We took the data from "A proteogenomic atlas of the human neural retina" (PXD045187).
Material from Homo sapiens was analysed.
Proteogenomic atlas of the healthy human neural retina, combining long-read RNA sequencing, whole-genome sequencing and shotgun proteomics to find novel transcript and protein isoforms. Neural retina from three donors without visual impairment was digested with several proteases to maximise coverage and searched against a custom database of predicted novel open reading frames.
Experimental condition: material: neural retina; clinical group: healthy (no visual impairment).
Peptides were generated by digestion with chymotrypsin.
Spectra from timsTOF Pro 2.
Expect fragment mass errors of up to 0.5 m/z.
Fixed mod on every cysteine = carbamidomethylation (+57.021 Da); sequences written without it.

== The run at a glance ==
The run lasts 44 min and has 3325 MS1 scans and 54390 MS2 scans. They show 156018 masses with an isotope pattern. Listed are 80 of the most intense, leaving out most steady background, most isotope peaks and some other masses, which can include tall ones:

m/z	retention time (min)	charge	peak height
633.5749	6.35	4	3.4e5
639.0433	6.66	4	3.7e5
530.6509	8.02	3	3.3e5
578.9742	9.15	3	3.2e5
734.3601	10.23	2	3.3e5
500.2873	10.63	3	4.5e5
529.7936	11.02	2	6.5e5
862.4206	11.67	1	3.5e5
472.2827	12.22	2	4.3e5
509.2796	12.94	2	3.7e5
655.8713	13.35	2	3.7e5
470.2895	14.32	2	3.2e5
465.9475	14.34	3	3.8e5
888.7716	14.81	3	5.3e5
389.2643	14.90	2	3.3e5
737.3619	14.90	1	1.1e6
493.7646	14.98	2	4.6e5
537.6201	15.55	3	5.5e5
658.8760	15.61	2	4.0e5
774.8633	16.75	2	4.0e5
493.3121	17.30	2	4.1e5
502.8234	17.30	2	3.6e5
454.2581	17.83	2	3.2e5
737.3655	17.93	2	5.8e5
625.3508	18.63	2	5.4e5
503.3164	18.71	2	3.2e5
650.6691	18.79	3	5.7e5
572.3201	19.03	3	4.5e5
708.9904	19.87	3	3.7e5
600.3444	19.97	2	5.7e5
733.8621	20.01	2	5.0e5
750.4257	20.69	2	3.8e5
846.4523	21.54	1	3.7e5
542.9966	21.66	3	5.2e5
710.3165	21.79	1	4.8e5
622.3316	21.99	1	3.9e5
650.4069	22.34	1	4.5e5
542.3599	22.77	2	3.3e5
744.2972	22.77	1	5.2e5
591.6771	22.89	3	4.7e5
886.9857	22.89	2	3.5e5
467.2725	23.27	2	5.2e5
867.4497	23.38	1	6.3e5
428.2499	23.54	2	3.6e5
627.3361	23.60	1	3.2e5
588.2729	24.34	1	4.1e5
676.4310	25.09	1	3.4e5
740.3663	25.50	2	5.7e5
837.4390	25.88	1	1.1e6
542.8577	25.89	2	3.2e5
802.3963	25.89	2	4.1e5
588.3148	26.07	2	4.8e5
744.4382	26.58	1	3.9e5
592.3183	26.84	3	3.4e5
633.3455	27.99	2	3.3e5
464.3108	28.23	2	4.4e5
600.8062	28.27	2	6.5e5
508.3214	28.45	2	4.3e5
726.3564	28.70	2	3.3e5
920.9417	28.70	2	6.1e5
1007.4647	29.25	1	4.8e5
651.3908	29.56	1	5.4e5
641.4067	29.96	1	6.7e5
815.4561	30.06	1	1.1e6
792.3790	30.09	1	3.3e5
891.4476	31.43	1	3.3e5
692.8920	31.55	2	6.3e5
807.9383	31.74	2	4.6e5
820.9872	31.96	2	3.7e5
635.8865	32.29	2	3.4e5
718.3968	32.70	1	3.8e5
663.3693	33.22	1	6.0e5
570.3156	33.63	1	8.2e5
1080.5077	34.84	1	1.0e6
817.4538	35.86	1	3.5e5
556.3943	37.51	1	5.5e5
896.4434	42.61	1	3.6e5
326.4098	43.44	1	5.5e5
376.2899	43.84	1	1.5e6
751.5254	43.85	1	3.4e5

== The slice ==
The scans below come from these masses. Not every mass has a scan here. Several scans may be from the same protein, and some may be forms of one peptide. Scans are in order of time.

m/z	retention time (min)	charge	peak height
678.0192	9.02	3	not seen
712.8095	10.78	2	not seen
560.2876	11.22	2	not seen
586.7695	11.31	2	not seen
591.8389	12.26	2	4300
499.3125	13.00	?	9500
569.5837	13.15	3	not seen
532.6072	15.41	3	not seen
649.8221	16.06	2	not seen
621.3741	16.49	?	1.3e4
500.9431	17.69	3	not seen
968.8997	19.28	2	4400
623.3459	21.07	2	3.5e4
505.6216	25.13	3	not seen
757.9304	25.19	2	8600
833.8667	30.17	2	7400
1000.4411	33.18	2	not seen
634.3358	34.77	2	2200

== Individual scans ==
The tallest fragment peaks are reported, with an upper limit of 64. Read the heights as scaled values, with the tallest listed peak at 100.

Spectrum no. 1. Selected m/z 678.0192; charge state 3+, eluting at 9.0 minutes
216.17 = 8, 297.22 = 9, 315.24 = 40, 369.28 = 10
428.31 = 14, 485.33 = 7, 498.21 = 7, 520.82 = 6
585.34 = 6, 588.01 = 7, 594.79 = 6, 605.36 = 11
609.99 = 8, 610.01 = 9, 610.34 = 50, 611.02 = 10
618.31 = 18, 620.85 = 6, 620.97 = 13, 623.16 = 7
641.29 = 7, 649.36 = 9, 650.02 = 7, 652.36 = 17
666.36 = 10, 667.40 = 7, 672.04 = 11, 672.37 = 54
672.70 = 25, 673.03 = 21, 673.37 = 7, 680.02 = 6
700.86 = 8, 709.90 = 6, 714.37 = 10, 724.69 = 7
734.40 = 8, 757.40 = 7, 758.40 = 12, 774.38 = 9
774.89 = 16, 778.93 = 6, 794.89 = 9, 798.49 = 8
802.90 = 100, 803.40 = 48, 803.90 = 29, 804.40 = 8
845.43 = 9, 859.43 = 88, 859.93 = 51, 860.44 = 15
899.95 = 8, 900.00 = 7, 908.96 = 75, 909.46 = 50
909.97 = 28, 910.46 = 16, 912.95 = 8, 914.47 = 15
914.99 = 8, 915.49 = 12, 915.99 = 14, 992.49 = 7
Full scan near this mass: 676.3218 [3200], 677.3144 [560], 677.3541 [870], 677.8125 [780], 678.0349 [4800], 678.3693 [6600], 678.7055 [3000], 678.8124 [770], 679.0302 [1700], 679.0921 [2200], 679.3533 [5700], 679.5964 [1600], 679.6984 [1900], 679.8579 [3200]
Plausible peptides:
* SKVIGANKNQEEEKSGKW - 99%
What each peak is: [(216.17, "b2"), (297.22, "b3-H2O"), (315.24, "b3"), (428.31, "b4"), (485.33, "b5"), (520.82, "b10^2"), (585.34, "b11^2"), (605.36, "y5"), (610.34, "b17^3"), (650.02, "b12^2"), (652.36, "b7-H2O"), (672.37, "precursor-H2O^3"), (673.03, "y11-H2O^2"), (714.37, "b13^2"), (734.40, "y6"), (774.38, "y13^2"), (798.49, "b8"), (802.90, "y14^2"), (845.43, "y7-H2O"), (859.43, "y15^2"), (900.00, "y16-H2O^2"), (908.96, "y16^2"), (914.47, "b17^2"), (992.49, "y8")]

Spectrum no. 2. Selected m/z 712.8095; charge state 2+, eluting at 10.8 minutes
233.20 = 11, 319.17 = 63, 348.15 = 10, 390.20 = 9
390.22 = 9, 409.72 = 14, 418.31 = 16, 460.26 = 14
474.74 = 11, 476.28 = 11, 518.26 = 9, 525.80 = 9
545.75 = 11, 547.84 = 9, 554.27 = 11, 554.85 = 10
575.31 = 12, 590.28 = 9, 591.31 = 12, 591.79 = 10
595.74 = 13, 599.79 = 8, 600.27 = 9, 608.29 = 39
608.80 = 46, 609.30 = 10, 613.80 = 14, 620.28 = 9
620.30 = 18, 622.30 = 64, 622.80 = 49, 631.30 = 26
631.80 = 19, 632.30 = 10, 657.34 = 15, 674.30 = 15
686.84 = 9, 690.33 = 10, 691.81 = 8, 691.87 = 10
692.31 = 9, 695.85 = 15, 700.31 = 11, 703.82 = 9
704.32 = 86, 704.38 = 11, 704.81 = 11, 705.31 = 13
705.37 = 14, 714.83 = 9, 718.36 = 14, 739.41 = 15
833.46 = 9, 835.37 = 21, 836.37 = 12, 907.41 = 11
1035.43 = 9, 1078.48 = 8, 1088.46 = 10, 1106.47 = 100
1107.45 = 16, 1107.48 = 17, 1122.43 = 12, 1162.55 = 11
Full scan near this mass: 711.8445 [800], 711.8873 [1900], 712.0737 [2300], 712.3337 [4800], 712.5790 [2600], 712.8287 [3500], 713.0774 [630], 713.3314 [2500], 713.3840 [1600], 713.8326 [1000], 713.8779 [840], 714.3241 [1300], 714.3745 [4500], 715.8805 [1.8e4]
Plausible peptides:
* RFNSDSQAEAHY - 99%
What each peak is: [(319.17, "y2"), (390.20, "y3 or a3"), (418.31, "b3"), (590.28, "y5"), (620.30, "b5"), (622.30, "b11^2"), (690.33, "b6-NH3"), (700.31, "y6-H2O"), (703.82, "precursor-H2O^2"), (718.36, "y6"), (835.37, "b7"), (836.37, "b7 M+1"), (1035.43, "b9"), (1088.46, "b10-H2O"), (1106.47, "b10"), (1107.45, "b10 M+1")]

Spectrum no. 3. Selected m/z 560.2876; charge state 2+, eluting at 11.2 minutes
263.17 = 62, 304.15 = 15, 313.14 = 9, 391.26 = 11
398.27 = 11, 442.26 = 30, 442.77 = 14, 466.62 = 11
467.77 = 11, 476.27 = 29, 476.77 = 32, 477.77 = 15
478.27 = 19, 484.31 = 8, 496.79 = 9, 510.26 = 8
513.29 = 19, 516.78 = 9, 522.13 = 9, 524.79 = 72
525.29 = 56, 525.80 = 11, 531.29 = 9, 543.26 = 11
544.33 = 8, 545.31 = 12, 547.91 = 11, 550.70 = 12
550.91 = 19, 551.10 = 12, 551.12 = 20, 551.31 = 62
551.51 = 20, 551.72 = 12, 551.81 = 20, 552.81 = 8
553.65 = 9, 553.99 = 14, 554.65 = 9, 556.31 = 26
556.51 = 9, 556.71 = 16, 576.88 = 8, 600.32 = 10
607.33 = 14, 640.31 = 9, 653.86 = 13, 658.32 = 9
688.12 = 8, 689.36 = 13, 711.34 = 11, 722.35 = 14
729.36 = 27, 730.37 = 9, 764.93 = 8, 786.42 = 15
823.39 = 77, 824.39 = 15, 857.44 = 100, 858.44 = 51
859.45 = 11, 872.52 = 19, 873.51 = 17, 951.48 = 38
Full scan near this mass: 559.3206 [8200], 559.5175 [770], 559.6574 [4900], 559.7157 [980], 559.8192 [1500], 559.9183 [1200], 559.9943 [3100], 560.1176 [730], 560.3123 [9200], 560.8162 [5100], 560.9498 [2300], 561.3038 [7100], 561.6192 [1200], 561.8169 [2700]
Plausible peptides:
* APKTDSEKPF - 99%
What each peak is: [(263.17, "y2"), (304.15, "y5^2"), (391.26, "y3"), (398.27, "b4"), (476.27, "y8^2"), (513.29, "b5"), (524.79, "y9^2"), (551.31, "precursor-H2O^2"), (600.32, "b6"), (607.33, "y5"), (711.34, "b7-H2O"), (722.35, "y6"), (729.36, "b7"), (730.37, "b7 M+1"), (823.39, "y7"), (824.39, "y7 M+1"), (857.44, "b8"), (858.44, "b8 M+1"), (951.48, "y8")]

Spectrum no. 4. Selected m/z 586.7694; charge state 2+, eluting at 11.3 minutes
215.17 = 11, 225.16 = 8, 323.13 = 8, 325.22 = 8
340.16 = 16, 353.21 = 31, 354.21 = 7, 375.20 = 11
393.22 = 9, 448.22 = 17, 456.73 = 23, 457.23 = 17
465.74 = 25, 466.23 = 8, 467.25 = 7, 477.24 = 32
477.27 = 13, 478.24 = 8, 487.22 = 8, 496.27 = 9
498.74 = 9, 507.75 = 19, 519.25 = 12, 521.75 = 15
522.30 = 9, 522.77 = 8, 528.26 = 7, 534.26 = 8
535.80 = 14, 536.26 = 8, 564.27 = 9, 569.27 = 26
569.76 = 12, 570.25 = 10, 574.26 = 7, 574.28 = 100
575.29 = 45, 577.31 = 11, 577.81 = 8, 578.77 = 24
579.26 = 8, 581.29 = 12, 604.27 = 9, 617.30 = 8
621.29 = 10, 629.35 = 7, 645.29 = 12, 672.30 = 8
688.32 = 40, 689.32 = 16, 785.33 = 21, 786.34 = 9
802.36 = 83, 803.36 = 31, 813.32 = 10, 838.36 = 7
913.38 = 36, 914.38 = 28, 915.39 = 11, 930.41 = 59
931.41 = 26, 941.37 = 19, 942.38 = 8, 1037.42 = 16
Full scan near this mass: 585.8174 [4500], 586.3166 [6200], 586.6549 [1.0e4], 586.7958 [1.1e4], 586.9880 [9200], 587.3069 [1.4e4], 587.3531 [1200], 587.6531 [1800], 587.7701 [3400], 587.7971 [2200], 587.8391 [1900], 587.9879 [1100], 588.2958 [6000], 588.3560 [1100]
Plausible peptides:
* EIQNNPHASY - 99%
What each peak is: [(215.17, "a2"), (225.16, "b2-H2O"), (340.16, "y3"), (353.21, "b3-H2O"), (457.23, "a4"), (465.74, "y8^2"), (477.24, "y4"), (522.30, "y9^2"), (574.28, "y5"), (575.29, "y5 M+1"), (577.81, "precursor-H2O^2"), (581.29, "b5-H2O"), (688.32, "y6"), (689.32, "y6 M+1"), (785.33, "y7-NH3"), (786.34, "y7-NH3 M+1"), (802.36, "y7"), (803.36, "y7 M+1"), (913.38, "y8-NH3"), (930.41, "y8"), (931.41, "y8 M+1")]

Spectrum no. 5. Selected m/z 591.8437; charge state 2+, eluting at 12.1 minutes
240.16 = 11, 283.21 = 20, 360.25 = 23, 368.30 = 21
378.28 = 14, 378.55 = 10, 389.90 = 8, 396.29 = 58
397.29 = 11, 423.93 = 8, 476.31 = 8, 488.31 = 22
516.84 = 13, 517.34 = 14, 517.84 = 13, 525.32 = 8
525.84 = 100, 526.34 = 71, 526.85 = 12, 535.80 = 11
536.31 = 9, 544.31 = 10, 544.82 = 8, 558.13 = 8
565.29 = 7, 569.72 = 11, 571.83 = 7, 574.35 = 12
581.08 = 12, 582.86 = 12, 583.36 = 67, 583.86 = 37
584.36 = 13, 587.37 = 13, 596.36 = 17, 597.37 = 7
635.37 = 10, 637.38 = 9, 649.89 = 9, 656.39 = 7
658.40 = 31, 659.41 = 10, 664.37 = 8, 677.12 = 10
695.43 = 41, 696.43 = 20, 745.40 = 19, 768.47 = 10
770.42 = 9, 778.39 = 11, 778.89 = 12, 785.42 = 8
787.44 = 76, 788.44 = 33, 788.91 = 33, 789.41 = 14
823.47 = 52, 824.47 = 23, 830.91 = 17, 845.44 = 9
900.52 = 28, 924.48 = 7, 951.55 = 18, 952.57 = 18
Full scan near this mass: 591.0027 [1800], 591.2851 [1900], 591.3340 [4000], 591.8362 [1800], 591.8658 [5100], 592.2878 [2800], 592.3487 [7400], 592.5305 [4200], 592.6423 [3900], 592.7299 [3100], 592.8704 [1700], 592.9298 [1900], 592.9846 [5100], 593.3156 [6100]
Plausible peptides:
* GPKIEAVQKVN - 99%
What each peak is: [(283.21, "b3"), (360.25, "y3"), (368.30, "a4"), (378.28, "b4-H2O"), (396.29, "b4"), (397.29, "b4 M+1"), (476.31, "b9^2"), (488.31, "y4"), (525.32, "b5"), (525.84, "b10^2"), (582.86, "precursor-H2O^2"), (587.37, "y5"), (596.36, "b6"), (597.37, "b6 M+1"), (658.40, "y6"), (659.41, "y6 M+1"), (695.43, "b7"), (696.43, "b7 M+1"), (770.42, "y7-NH3"), (787.44, "y7"), (788.44, "y7 M+1"), (823.47, "b8"), (824.47, "b8 M+1"), (900.52, "y8"), (951.55, "b9")]

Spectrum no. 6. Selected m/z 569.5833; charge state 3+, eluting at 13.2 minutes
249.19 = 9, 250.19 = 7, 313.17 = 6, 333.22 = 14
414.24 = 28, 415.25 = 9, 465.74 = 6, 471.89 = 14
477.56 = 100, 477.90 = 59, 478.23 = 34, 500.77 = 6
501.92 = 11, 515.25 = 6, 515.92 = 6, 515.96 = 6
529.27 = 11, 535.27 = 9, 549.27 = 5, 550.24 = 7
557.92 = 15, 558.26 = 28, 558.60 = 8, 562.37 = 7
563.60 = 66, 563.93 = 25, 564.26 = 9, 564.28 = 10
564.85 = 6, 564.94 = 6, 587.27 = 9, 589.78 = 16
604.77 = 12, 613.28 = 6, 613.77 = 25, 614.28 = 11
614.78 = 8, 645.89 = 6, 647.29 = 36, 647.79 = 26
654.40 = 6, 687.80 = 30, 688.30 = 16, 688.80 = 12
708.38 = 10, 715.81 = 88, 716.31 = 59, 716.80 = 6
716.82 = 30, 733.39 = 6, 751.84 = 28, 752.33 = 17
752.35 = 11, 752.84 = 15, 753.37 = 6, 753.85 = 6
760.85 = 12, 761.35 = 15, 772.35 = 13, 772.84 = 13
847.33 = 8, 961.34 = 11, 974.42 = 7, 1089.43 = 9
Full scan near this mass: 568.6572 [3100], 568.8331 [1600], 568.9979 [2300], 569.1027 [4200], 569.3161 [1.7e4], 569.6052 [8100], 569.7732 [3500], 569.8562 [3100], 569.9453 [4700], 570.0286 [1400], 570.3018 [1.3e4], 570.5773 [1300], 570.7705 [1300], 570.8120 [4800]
Plausible peptides:
* YLHDDREGEGSDKW - 99%
What each peak is: [(249.19, "a2"), (333.22, "y2"), (414.24, "b3"), (415.25, "b3 M+1"), (477.56, "y12^3"), (529.27, "b4"), (535.27, "y4"), (549.27, "b9-H2O^2"), (558.26, "b9^2"), (563.60, "precursor-H2O^3"), (589.78, "y10^2"), (647.29, "y11^2"), (687.80, "b12^2"), (715.81, "y12^2"), (751.84, "b13^2"), (761.35, "y7-NH3"), (772.35, "y13^2 or a6")]

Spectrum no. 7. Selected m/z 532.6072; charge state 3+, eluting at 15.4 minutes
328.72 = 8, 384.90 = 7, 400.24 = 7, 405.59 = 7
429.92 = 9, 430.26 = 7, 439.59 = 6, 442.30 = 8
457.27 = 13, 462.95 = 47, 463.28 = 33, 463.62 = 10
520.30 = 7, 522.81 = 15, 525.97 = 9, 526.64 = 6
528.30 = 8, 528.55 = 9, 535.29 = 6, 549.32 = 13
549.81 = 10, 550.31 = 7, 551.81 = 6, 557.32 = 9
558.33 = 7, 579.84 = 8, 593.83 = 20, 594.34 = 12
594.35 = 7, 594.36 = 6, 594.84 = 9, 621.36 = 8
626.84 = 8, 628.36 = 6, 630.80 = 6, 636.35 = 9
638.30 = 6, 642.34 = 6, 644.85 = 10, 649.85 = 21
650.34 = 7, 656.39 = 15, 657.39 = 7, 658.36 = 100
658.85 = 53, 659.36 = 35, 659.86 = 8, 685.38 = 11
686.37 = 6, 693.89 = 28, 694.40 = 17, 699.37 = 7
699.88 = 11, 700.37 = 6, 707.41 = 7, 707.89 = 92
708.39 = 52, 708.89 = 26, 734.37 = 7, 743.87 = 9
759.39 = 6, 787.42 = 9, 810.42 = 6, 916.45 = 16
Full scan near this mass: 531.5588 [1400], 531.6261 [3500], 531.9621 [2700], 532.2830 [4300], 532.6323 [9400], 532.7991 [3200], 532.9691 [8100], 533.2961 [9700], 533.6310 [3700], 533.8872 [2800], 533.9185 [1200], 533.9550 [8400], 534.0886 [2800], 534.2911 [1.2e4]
Plausible peptides:
* KANKDVMEKAAEVY - 99%
What each peak is: [(328.72, "b6^2"), (442.30, "b4"), (520.30, "y9^2"), (522.81, "b9^2"), (549.32, "b10-H2O^2"), (557.32, "b5"), (593.83, "b11^2"), (656.39, "b6"), (657.39, "b6 M+1"), (658.36, "b12^2"), (707.89, "b13^2"), (734.37, "y13^2"), (787.42, "b7"), (916.45, "b8")]

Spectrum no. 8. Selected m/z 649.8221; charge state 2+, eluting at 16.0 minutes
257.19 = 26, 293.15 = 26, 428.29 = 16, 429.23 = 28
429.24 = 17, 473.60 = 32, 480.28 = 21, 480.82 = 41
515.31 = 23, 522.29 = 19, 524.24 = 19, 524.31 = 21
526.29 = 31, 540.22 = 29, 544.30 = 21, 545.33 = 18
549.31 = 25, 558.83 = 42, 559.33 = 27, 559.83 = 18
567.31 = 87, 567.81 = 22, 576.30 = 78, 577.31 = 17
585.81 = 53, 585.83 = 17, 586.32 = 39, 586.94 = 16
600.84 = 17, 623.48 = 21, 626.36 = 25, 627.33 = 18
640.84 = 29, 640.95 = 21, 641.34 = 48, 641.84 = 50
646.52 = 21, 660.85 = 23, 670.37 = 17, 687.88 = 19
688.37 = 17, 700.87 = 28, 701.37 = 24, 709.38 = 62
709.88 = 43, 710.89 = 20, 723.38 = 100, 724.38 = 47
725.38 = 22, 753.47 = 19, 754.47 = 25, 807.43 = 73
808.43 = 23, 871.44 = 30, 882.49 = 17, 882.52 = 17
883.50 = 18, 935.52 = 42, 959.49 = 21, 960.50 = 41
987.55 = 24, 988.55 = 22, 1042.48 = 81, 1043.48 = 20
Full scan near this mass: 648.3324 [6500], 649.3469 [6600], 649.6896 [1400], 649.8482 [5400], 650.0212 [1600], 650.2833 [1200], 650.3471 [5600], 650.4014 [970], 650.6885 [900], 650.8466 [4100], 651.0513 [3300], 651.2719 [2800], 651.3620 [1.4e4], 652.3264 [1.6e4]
Plausible peptides:
* GAKGDFPTGKSSF - 99%
What each peak is: [(257.19, "b3"), (429.23, "b5"), (559.33, "b6-NH3"), (567.31, "b12^2"), (576.30, "b6"), (577.31, "b6 M+1"), (585.81, "y11^2"), (626.36, "y6"), (640.84, "precursor-H2O^2"), (723.38, "y7"), (724.38, "y7 M+1"), (959.49, "b10"), (1042.48, "y10"), (1043.48, "y10 M+1")]

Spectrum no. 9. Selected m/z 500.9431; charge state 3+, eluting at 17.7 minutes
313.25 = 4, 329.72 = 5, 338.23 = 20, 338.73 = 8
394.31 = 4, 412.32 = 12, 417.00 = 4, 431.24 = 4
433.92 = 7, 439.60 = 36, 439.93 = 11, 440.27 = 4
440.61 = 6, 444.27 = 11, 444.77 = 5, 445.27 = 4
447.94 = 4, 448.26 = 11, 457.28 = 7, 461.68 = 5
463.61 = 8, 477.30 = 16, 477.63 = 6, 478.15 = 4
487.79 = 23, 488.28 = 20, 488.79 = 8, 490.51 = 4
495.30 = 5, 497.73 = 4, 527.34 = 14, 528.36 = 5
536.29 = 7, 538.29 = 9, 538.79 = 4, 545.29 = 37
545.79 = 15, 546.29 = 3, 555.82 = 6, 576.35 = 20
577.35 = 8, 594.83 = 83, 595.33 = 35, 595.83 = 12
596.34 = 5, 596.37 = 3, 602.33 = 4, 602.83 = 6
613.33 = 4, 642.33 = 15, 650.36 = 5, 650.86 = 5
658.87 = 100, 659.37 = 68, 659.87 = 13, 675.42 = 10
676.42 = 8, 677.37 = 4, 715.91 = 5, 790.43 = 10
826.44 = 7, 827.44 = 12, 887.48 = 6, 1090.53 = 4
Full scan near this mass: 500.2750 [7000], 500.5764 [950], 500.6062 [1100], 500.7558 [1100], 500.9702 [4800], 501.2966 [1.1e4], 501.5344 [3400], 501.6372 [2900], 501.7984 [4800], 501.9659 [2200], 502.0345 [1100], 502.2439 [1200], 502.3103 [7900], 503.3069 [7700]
Plausible peptides:
* ALKVDSPDVKRCL - 99%
What each peak is: [(313.25, "b3"), (338.23, "y5^2"), (394.31, "b4-H2O"), (412.32, "b4"), (431.24, "y3-NH3"), (439.60, "y11^3"), (444.27, "y7^2"), (448.26, "y3"), (477.30, "y12^3"), (487.79, "y8^2"), (527.34, "b5 or b10^2"), (545.29, "y9^2"), (576.35, "y4"), (577.35, "y4 M+1"), (594.83, "y10^2"), (658.87, "y11^2"), (675.42, "y5"), (790.43, "y6"), (826.44, "b8"), (887.48, "y7")]

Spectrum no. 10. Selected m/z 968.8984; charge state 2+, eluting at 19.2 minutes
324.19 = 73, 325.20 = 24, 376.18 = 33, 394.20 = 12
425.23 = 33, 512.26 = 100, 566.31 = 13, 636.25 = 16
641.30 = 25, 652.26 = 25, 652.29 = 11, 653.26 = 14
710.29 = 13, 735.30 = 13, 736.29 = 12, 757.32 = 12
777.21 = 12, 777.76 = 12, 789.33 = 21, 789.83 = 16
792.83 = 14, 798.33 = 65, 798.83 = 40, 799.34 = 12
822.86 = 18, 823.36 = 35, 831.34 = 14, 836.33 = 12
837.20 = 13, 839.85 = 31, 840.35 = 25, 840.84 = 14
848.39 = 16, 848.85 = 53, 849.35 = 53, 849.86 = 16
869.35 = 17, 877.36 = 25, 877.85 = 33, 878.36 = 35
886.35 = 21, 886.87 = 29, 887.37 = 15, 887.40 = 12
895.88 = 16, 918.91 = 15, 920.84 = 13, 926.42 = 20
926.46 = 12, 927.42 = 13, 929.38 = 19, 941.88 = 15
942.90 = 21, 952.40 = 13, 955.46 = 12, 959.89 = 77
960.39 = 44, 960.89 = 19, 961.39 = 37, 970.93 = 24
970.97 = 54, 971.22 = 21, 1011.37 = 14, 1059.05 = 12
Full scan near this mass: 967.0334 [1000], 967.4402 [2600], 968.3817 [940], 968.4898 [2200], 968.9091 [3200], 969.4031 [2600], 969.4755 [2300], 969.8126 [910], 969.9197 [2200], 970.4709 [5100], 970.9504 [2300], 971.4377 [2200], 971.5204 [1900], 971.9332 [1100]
Plausible peptides:
* EYTEETEEREESTTGF - 99%
What each peak is: [(324.19, "y3"), (376.18, "b3-H2O"), (394.20, "b3"), (425.23, "y4"), (512.26, "y5"), (641.30, "y6"), (652.26, "b5"), (735.30, "b6-H2O"), (822.86, "y14^2"), (926.42, "y8"), (959.89, "precursor-H2O^2"), (1011.37, "b8")]

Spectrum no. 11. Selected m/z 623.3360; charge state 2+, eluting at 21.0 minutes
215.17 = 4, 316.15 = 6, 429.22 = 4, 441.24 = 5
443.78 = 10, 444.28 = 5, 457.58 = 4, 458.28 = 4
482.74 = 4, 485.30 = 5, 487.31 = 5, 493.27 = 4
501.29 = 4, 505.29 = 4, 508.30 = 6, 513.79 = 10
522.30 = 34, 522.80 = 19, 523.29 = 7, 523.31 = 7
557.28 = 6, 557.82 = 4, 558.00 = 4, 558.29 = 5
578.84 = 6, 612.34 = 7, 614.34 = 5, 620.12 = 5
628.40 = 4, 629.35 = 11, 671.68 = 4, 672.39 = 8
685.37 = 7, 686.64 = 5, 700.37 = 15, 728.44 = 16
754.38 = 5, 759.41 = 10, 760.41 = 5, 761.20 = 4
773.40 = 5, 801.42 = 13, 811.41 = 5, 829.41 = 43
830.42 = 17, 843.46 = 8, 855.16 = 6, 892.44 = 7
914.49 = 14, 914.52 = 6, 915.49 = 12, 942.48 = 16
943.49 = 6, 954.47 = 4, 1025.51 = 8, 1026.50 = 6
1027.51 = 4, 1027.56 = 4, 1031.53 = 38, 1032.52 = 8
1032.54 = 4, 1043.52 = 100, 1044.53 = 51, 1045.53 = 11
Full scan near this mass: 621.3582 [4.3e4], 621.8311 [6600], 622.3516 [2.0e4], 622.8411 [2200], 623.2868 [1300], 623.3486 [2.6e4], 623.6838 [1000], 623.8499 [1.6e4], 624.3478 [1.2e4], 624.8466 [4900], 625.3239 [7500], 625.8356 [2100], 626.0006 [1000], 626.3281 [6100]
Plausible peptides:
* TIGSKLQDAEIA - 99%
What each peak is: [(215.17, "b2"), (444.28, "y8^2"), (487.31, "b5"), (522.30, "b10^2"), (614.34, "precursor-H2O^2"), (629.35, "y6-NH3"), (700.37, "a7"), (728.44, "b7"), (759.41, "y7"), (760.41, "y7 M+1"), (843.46, "b8"), (914.49, "b9"), (1025.51, "b10-H2O"), (1031.53, "y10"), (1032.52, "y10 M+1"), (1043.52, "b10"), (1044.53, "b10 M+1")]

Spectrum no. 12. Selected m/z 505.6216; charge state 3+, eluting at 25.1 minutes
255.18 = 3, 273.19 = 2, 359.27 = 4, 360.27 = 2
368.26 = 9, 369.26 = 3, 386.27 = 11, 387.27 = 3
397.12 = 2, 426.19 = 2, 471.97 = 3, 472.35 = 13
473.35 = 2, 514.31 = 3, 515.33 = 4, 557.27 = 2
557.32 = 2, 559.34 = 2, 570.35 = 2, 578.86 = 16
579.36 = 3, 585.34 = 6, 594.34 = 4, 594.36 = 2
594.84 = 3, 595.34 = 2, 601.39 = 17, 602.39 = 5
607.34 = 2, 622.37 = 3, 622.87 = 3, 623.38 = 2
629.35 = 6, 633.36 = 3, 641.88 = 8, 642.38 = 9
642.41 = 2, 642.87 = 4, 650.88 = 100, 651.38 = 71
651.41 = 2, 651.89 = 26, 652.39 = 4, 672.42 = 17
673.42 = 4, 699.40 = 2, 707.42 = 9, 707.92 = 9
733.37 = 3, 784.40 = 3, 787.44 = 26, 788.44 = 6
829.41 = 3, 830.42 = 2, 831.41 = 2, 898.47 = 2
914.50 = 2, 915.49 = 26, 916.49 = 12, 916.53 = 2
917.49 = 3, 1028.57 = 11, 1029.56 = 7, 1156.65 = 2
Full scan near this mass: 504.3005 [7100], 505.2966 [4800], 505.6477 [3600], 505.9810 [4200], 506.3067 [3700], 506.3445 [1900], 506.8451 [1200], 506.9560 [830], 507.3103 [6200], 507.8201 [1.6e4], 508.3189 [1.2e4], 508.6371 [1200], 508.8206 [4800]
Plausible peptides:
* TIGSKLQDAEIARL - 99%
What each peak is: [(472.35, "y4"), (473.35, "y4 M+1"), (578.86, "y10^2 or b11^2"), (601.39, "y5"), (602.39, "y5 M+1"), (622.37, "y11^2"), (641.88, "y12-H2O^2"), (650.88, "y12^2"), (672.42, "y6"), (673.42, "y6 M+1"), (707.42, "y13^2"), (787.44, "y7"), (788.44, "y7 M+1"), (914.50, "b9"), (915.49, "y8"), (916.49, "y8 M+1"), (1028.57, "y9"), (1029.56, "y9 M+1")]

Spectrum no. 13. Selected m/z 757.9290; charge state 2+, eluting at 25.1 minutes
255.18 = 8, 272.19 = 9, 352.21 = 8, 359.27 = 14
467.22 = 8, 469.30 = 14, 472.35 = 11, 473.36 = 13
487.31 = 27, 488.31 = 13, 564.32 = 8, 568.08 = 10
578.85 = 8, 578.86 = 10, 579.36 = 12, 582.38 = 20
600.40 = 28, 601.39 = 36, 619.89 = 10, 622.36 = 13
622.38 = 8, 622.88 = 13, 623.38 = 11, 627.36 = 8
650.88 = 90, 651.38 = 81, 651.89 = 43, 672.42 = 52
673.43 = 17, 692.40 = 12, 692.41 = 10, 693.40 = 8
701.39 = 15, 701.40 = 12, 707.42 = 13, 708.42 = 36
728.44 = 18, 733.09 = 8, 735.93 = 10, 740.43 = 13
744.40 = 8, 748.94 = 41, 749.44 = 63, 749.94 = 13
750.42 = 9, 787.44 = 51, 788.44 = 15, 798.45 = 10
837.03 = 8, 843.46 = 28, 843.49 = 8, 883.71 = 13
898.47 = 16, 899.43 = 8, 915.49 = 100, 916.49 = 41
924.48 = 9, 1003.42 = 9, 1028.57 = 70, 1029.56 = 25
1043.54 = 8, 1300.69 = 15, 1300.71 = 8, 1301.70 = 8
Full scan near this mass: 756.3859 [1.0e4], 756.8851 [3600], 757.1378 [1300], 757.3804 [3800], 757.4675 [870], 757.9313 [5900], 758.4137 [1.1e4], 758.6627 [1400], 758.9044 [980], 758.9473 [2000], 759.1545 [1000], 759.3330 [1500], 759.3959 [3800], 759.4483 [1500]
The same neutral mass as scan 12, in a different charge state and at about the same time. The peaks in common include scan 12's y5, y6, y7, y8, y9, y11^2, y12^2 and y13^2.
Plausible peptides:
* TIGSKLQDAEIARL - 99%
What each peak is: [(255.18, "b3-NH3"), (272.19, "b3"), (359.27, "y3 or b4"), (469.30, "b5-H2O"), (472.35, "y4"), (487.31, "b5"), (578.85, "y10^2 or b11^2"), (582.38, "b6-H2O"), (600.40, "b6"), (601.39, "y5"), (622.36, "y11^2"), (650.88, "y12^2"), (672.42, "y6"), (673.43, "y6 M+1"), (692.40, "b13^2"), (707.42, "y13^2"), (728.44, "b7"), (748.94, "precursor-H2O^2"), (787.44, "y7"), (788.44, "y7 M+1"), (843.46, "b8"), (898.47, "y8-NH3"), (899.43, "y8-NH3 M+1"), (915.49, "y8"), (916.49, "y8 M+1"), (1028.57, "y9"), (1029.56, "y9 M+1"), (1043.54, "b10"), (1300.69, "y12")]

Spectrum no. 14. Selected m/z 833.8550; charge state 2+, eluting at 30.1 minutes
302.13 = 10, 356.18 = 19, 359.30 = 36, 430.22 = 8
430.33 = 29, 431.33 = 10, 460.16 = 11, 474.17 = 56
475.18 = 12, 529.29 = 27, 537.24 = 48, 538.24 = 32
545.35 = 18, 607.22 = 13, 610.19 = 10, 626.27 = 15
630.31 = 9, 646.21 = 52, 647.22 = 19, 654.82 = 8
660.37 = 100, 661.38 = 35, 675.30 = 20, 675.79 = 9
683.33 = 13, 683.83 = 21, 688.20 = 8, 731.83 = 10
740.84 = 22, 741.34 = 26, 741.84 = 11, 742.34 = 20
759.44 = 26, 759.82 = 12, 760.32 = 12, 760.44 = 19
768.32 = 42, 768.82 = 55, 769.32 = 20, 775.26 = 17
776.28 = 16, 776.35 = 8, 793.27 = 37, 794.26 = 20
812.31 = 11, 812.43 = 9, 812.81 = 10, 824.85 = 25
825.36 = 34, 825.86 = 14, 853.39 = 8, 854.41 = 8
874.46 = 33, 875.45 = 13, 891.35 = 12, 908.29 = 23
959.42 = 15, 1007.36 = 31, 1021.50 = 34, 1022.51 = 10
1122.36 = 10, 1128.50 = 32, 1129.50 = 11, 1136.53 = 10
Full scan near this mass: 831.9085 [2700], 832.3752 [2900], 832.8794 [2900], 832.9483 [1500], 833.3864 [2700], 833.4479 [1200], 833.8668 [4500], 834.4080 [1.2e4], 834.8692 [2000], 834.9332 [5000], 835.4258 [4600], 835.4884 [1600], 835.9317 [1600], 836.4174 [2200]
Plausible peptides:
* DADGDGDFDVDDAKVL - 99%
What each peak is: [(302.13, "b3"), (359.30, "y3"), (430.33, "y4"), (431.33, "y4 M+1"), (474.17, "b5"), (475.18, "b5 M+1"), (545.35, "y5"), (646.21, "b7"), (647.22, "b7 M+1"), (654.82, "y12^2"), (660.37, "y6"), (661.38, "y6 M+1"), (683.33, "y13^2"), (740.84, "y14^2"), (759.44, "y7"), (768.32, "b15^2"), (775.26, "b8-H2O"), (793.27, "b8"), (794.26, "b8 M+1"), (824.85, "precursor-H2O^2"), (874.46, "y8"), (875.45, "y8 M+1"), (908.29, "b9"), (1007.36, "b10"), (1021.50, "y9"), (1022.51, "y9 M+1"), (1122.36, "b11"), (1136.53, "y10")]

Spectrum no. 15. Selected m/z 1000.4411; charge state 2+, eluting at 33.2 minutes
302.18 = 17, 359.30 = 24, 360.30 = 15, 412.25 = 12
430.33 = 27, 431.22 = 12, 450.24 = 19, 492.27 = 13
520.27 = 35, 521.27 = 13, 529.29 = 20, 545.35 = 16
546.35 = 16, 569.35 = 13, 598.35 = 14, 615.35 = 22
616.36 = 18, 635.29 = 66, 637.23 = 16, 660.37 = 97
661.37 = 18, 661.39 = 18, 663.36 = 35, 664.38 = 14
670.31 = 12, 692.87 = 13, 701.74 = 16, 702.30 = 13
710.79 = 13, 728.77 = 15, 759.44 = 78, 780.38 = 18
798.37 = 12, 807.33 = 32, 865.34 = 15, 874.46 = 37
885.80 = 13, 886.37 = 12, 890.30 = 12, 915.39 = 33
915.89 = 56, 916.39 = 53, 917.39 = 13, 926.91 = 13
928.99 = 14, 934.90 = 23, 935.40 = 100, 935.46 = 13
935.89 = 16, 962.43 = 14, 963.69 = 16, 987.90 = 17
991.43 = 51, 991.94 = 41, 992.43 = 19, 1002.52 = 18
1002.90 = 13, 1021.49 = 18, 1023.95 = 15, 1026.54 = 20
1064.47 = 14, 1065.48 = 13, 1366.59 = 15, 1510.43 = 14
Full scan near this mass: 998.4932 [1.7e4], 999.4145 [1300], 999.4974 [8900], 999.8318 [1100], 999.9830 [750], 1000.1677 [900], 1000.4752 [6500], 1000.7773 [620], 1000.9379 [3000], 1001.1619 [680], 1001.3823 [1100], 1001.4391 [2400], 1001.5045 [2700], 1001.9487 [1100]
Relative to scan 14, the neutral mass is about 333.17 Da heavier. Shared peaks include scan 14's y3, y4, y5, y6, y7, y8 and y9. Moved by the same mass, divided by the ion's charge: scan 14's b3 to 635.29 (b6 here), b5 to 807.33 (b8 here), b15^2 to 934.90 (b18^2 here).
Plausible peptides:
* GIYDADGDGDFDVDDAKVL - 99%
What each peak is: [(359.30, "y3"), (412.25, "y4-H2O"), (430.33, "y4"), (492.27, "a5"), (520.27, "b5"), (521.27, "b5 M+1"), (545.35, "y5"), (635.29, "b6"), (660.37, "y6"), (661.37, "y6 M+1"), (759.44, "y7"), (807.33, "b8"), (874.46, "y8"), (915.89, "y17^2"), (934.90, "b18^2"), (991.43, "precursor-H2O^2"), (1021.49, "y9")]

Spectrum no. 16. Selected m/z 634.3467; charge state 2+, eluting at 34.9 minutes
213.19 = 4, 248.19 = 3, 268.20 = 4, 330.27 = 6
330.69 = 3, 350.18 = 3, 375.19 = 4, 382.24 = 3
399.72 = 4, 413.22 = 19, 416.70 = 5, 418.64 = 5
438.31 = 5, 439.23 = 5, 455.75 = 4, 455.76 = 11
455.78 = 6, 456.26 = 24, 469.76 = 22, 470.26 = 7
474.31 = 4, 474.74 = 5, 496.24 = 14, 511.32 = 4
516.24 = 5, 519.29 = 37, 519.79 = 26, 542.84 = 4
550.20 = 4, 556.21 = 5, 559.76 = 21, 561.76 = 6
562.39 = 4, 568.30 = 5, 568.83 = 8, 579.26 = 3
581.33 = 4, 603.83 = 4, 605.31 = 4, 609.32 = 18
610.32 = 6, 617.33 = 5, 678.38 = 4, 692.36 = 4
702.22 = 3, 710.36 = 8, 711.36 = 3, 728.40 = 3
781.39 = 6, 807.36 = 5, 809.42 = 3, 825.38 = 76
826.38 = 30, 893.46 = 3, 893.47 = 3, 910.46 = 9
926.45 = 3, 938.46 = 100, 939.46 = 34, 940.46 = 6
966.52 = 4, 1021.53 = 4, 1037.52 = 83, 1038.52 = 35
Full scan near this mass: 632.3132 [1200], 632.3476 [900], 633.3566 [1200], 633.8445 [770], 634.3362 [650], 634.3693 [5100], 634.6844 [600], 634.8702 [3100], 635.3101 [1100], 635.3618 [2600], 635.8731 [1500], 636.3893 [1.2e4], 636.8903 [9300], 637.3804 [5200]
Plausible peptides:
* THEAGITDIVVL - 99%
What each peak is: [(213.19, "y2-H2O"), (330.27, "y3"), (350.18, "b3-H2O"), (413.22, "b8^2"), (439.23, "b4"), (469.76, "b9^2"), (496.24, "b5"), (519.29, "b10^2"), (559.76, "b11-H2O^2"), (568.83, "b11^2"), (581.33, "a6"), (609.32, "b6"), (610.32, "b6 M+1"), (692.36, "b7-H2O"), (710.36, "b7"), (711.36, "b7 M+1"), (807.36, "b8-H2O"), (825.38, "b8"), (826.38, "b8 M+1"), (910.46, "a9"), (938.46, "b9"), (939.46, "b9 M+1"), (1037.52, "b10"), (1038.52, "b10 M+1")]

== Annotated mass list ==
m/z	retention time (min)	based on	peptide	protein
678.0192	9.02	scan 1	SKVIGANKNQEEEKSGKW	THRAP3
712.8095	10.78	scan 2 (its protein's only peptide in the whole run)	RFNSDSQAEAHY	ZNF385B (rests on one peptide)
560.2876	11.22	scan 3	APKTDSEKPF	THRAP3
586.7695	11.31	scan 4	EIQNNPHASY	HDGFL2
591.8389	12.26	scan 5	GPKIEAVQKVN	HDGFL2
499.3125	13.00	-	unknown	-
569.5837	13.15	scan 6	YLHDDREGEGSDKW	THRAP3
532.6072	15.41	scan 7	KANKDVMEKAAEVY	HDGFL2
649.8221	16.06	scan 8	GAKGDFPTGKSSF	THRAP3
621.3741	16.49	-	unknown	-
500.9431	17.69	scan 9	ALKVDSPDVKRCL	HDGFL2
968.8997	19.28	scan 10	EYTEETEEREESTTGF	THRAP3
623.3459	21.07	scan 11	TIGSKLQDAEIA	S100A6
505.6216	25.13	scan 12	TIGSKLQDAEIARL	S100A6
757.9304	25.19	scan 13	TIGSKLQDAEIARL	S100A6
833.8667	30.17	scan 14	DADGDGDFDVDDAKVL	ASPH
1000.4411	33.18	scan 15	GIYDADGDGDFDVDDAKVL	ASPH
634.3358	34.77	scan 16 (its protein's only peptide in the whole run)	THEAGITDIVVL	HDDC3 (rests on one peptide)

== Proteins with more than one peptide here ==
- Scans 1, 3, 6, 8 and 10: 5 peptides of Thyroid hormone receptor-associated protein 3 (THRAP3, Q9Y2W1). These scans cover residues 394-403, 454-471, 549-561, 794-809 and 881-894 of its 955 residues.
- Scans 4, 5, 7 and 9: 4 peptides of Hepatoma-derived growth factor-related protein 2 (HDGFL2, Q7Z4V5). These scans cover residues 83-92, 485-497, 530-543 and 552-562 of its 671 residues.
- Scans 11, 12 and 13: 2 peptides of Protein S100-A6 (S100A6, P06703). These scans cover residues 43-56 of its 90 residues.
- Scans 14 and 15: 2 peptides of Aspartyl/asparaginyl beta-hydroxylase (ASPH, Q12797). These scans cover residues 88-106 of its 758 residues.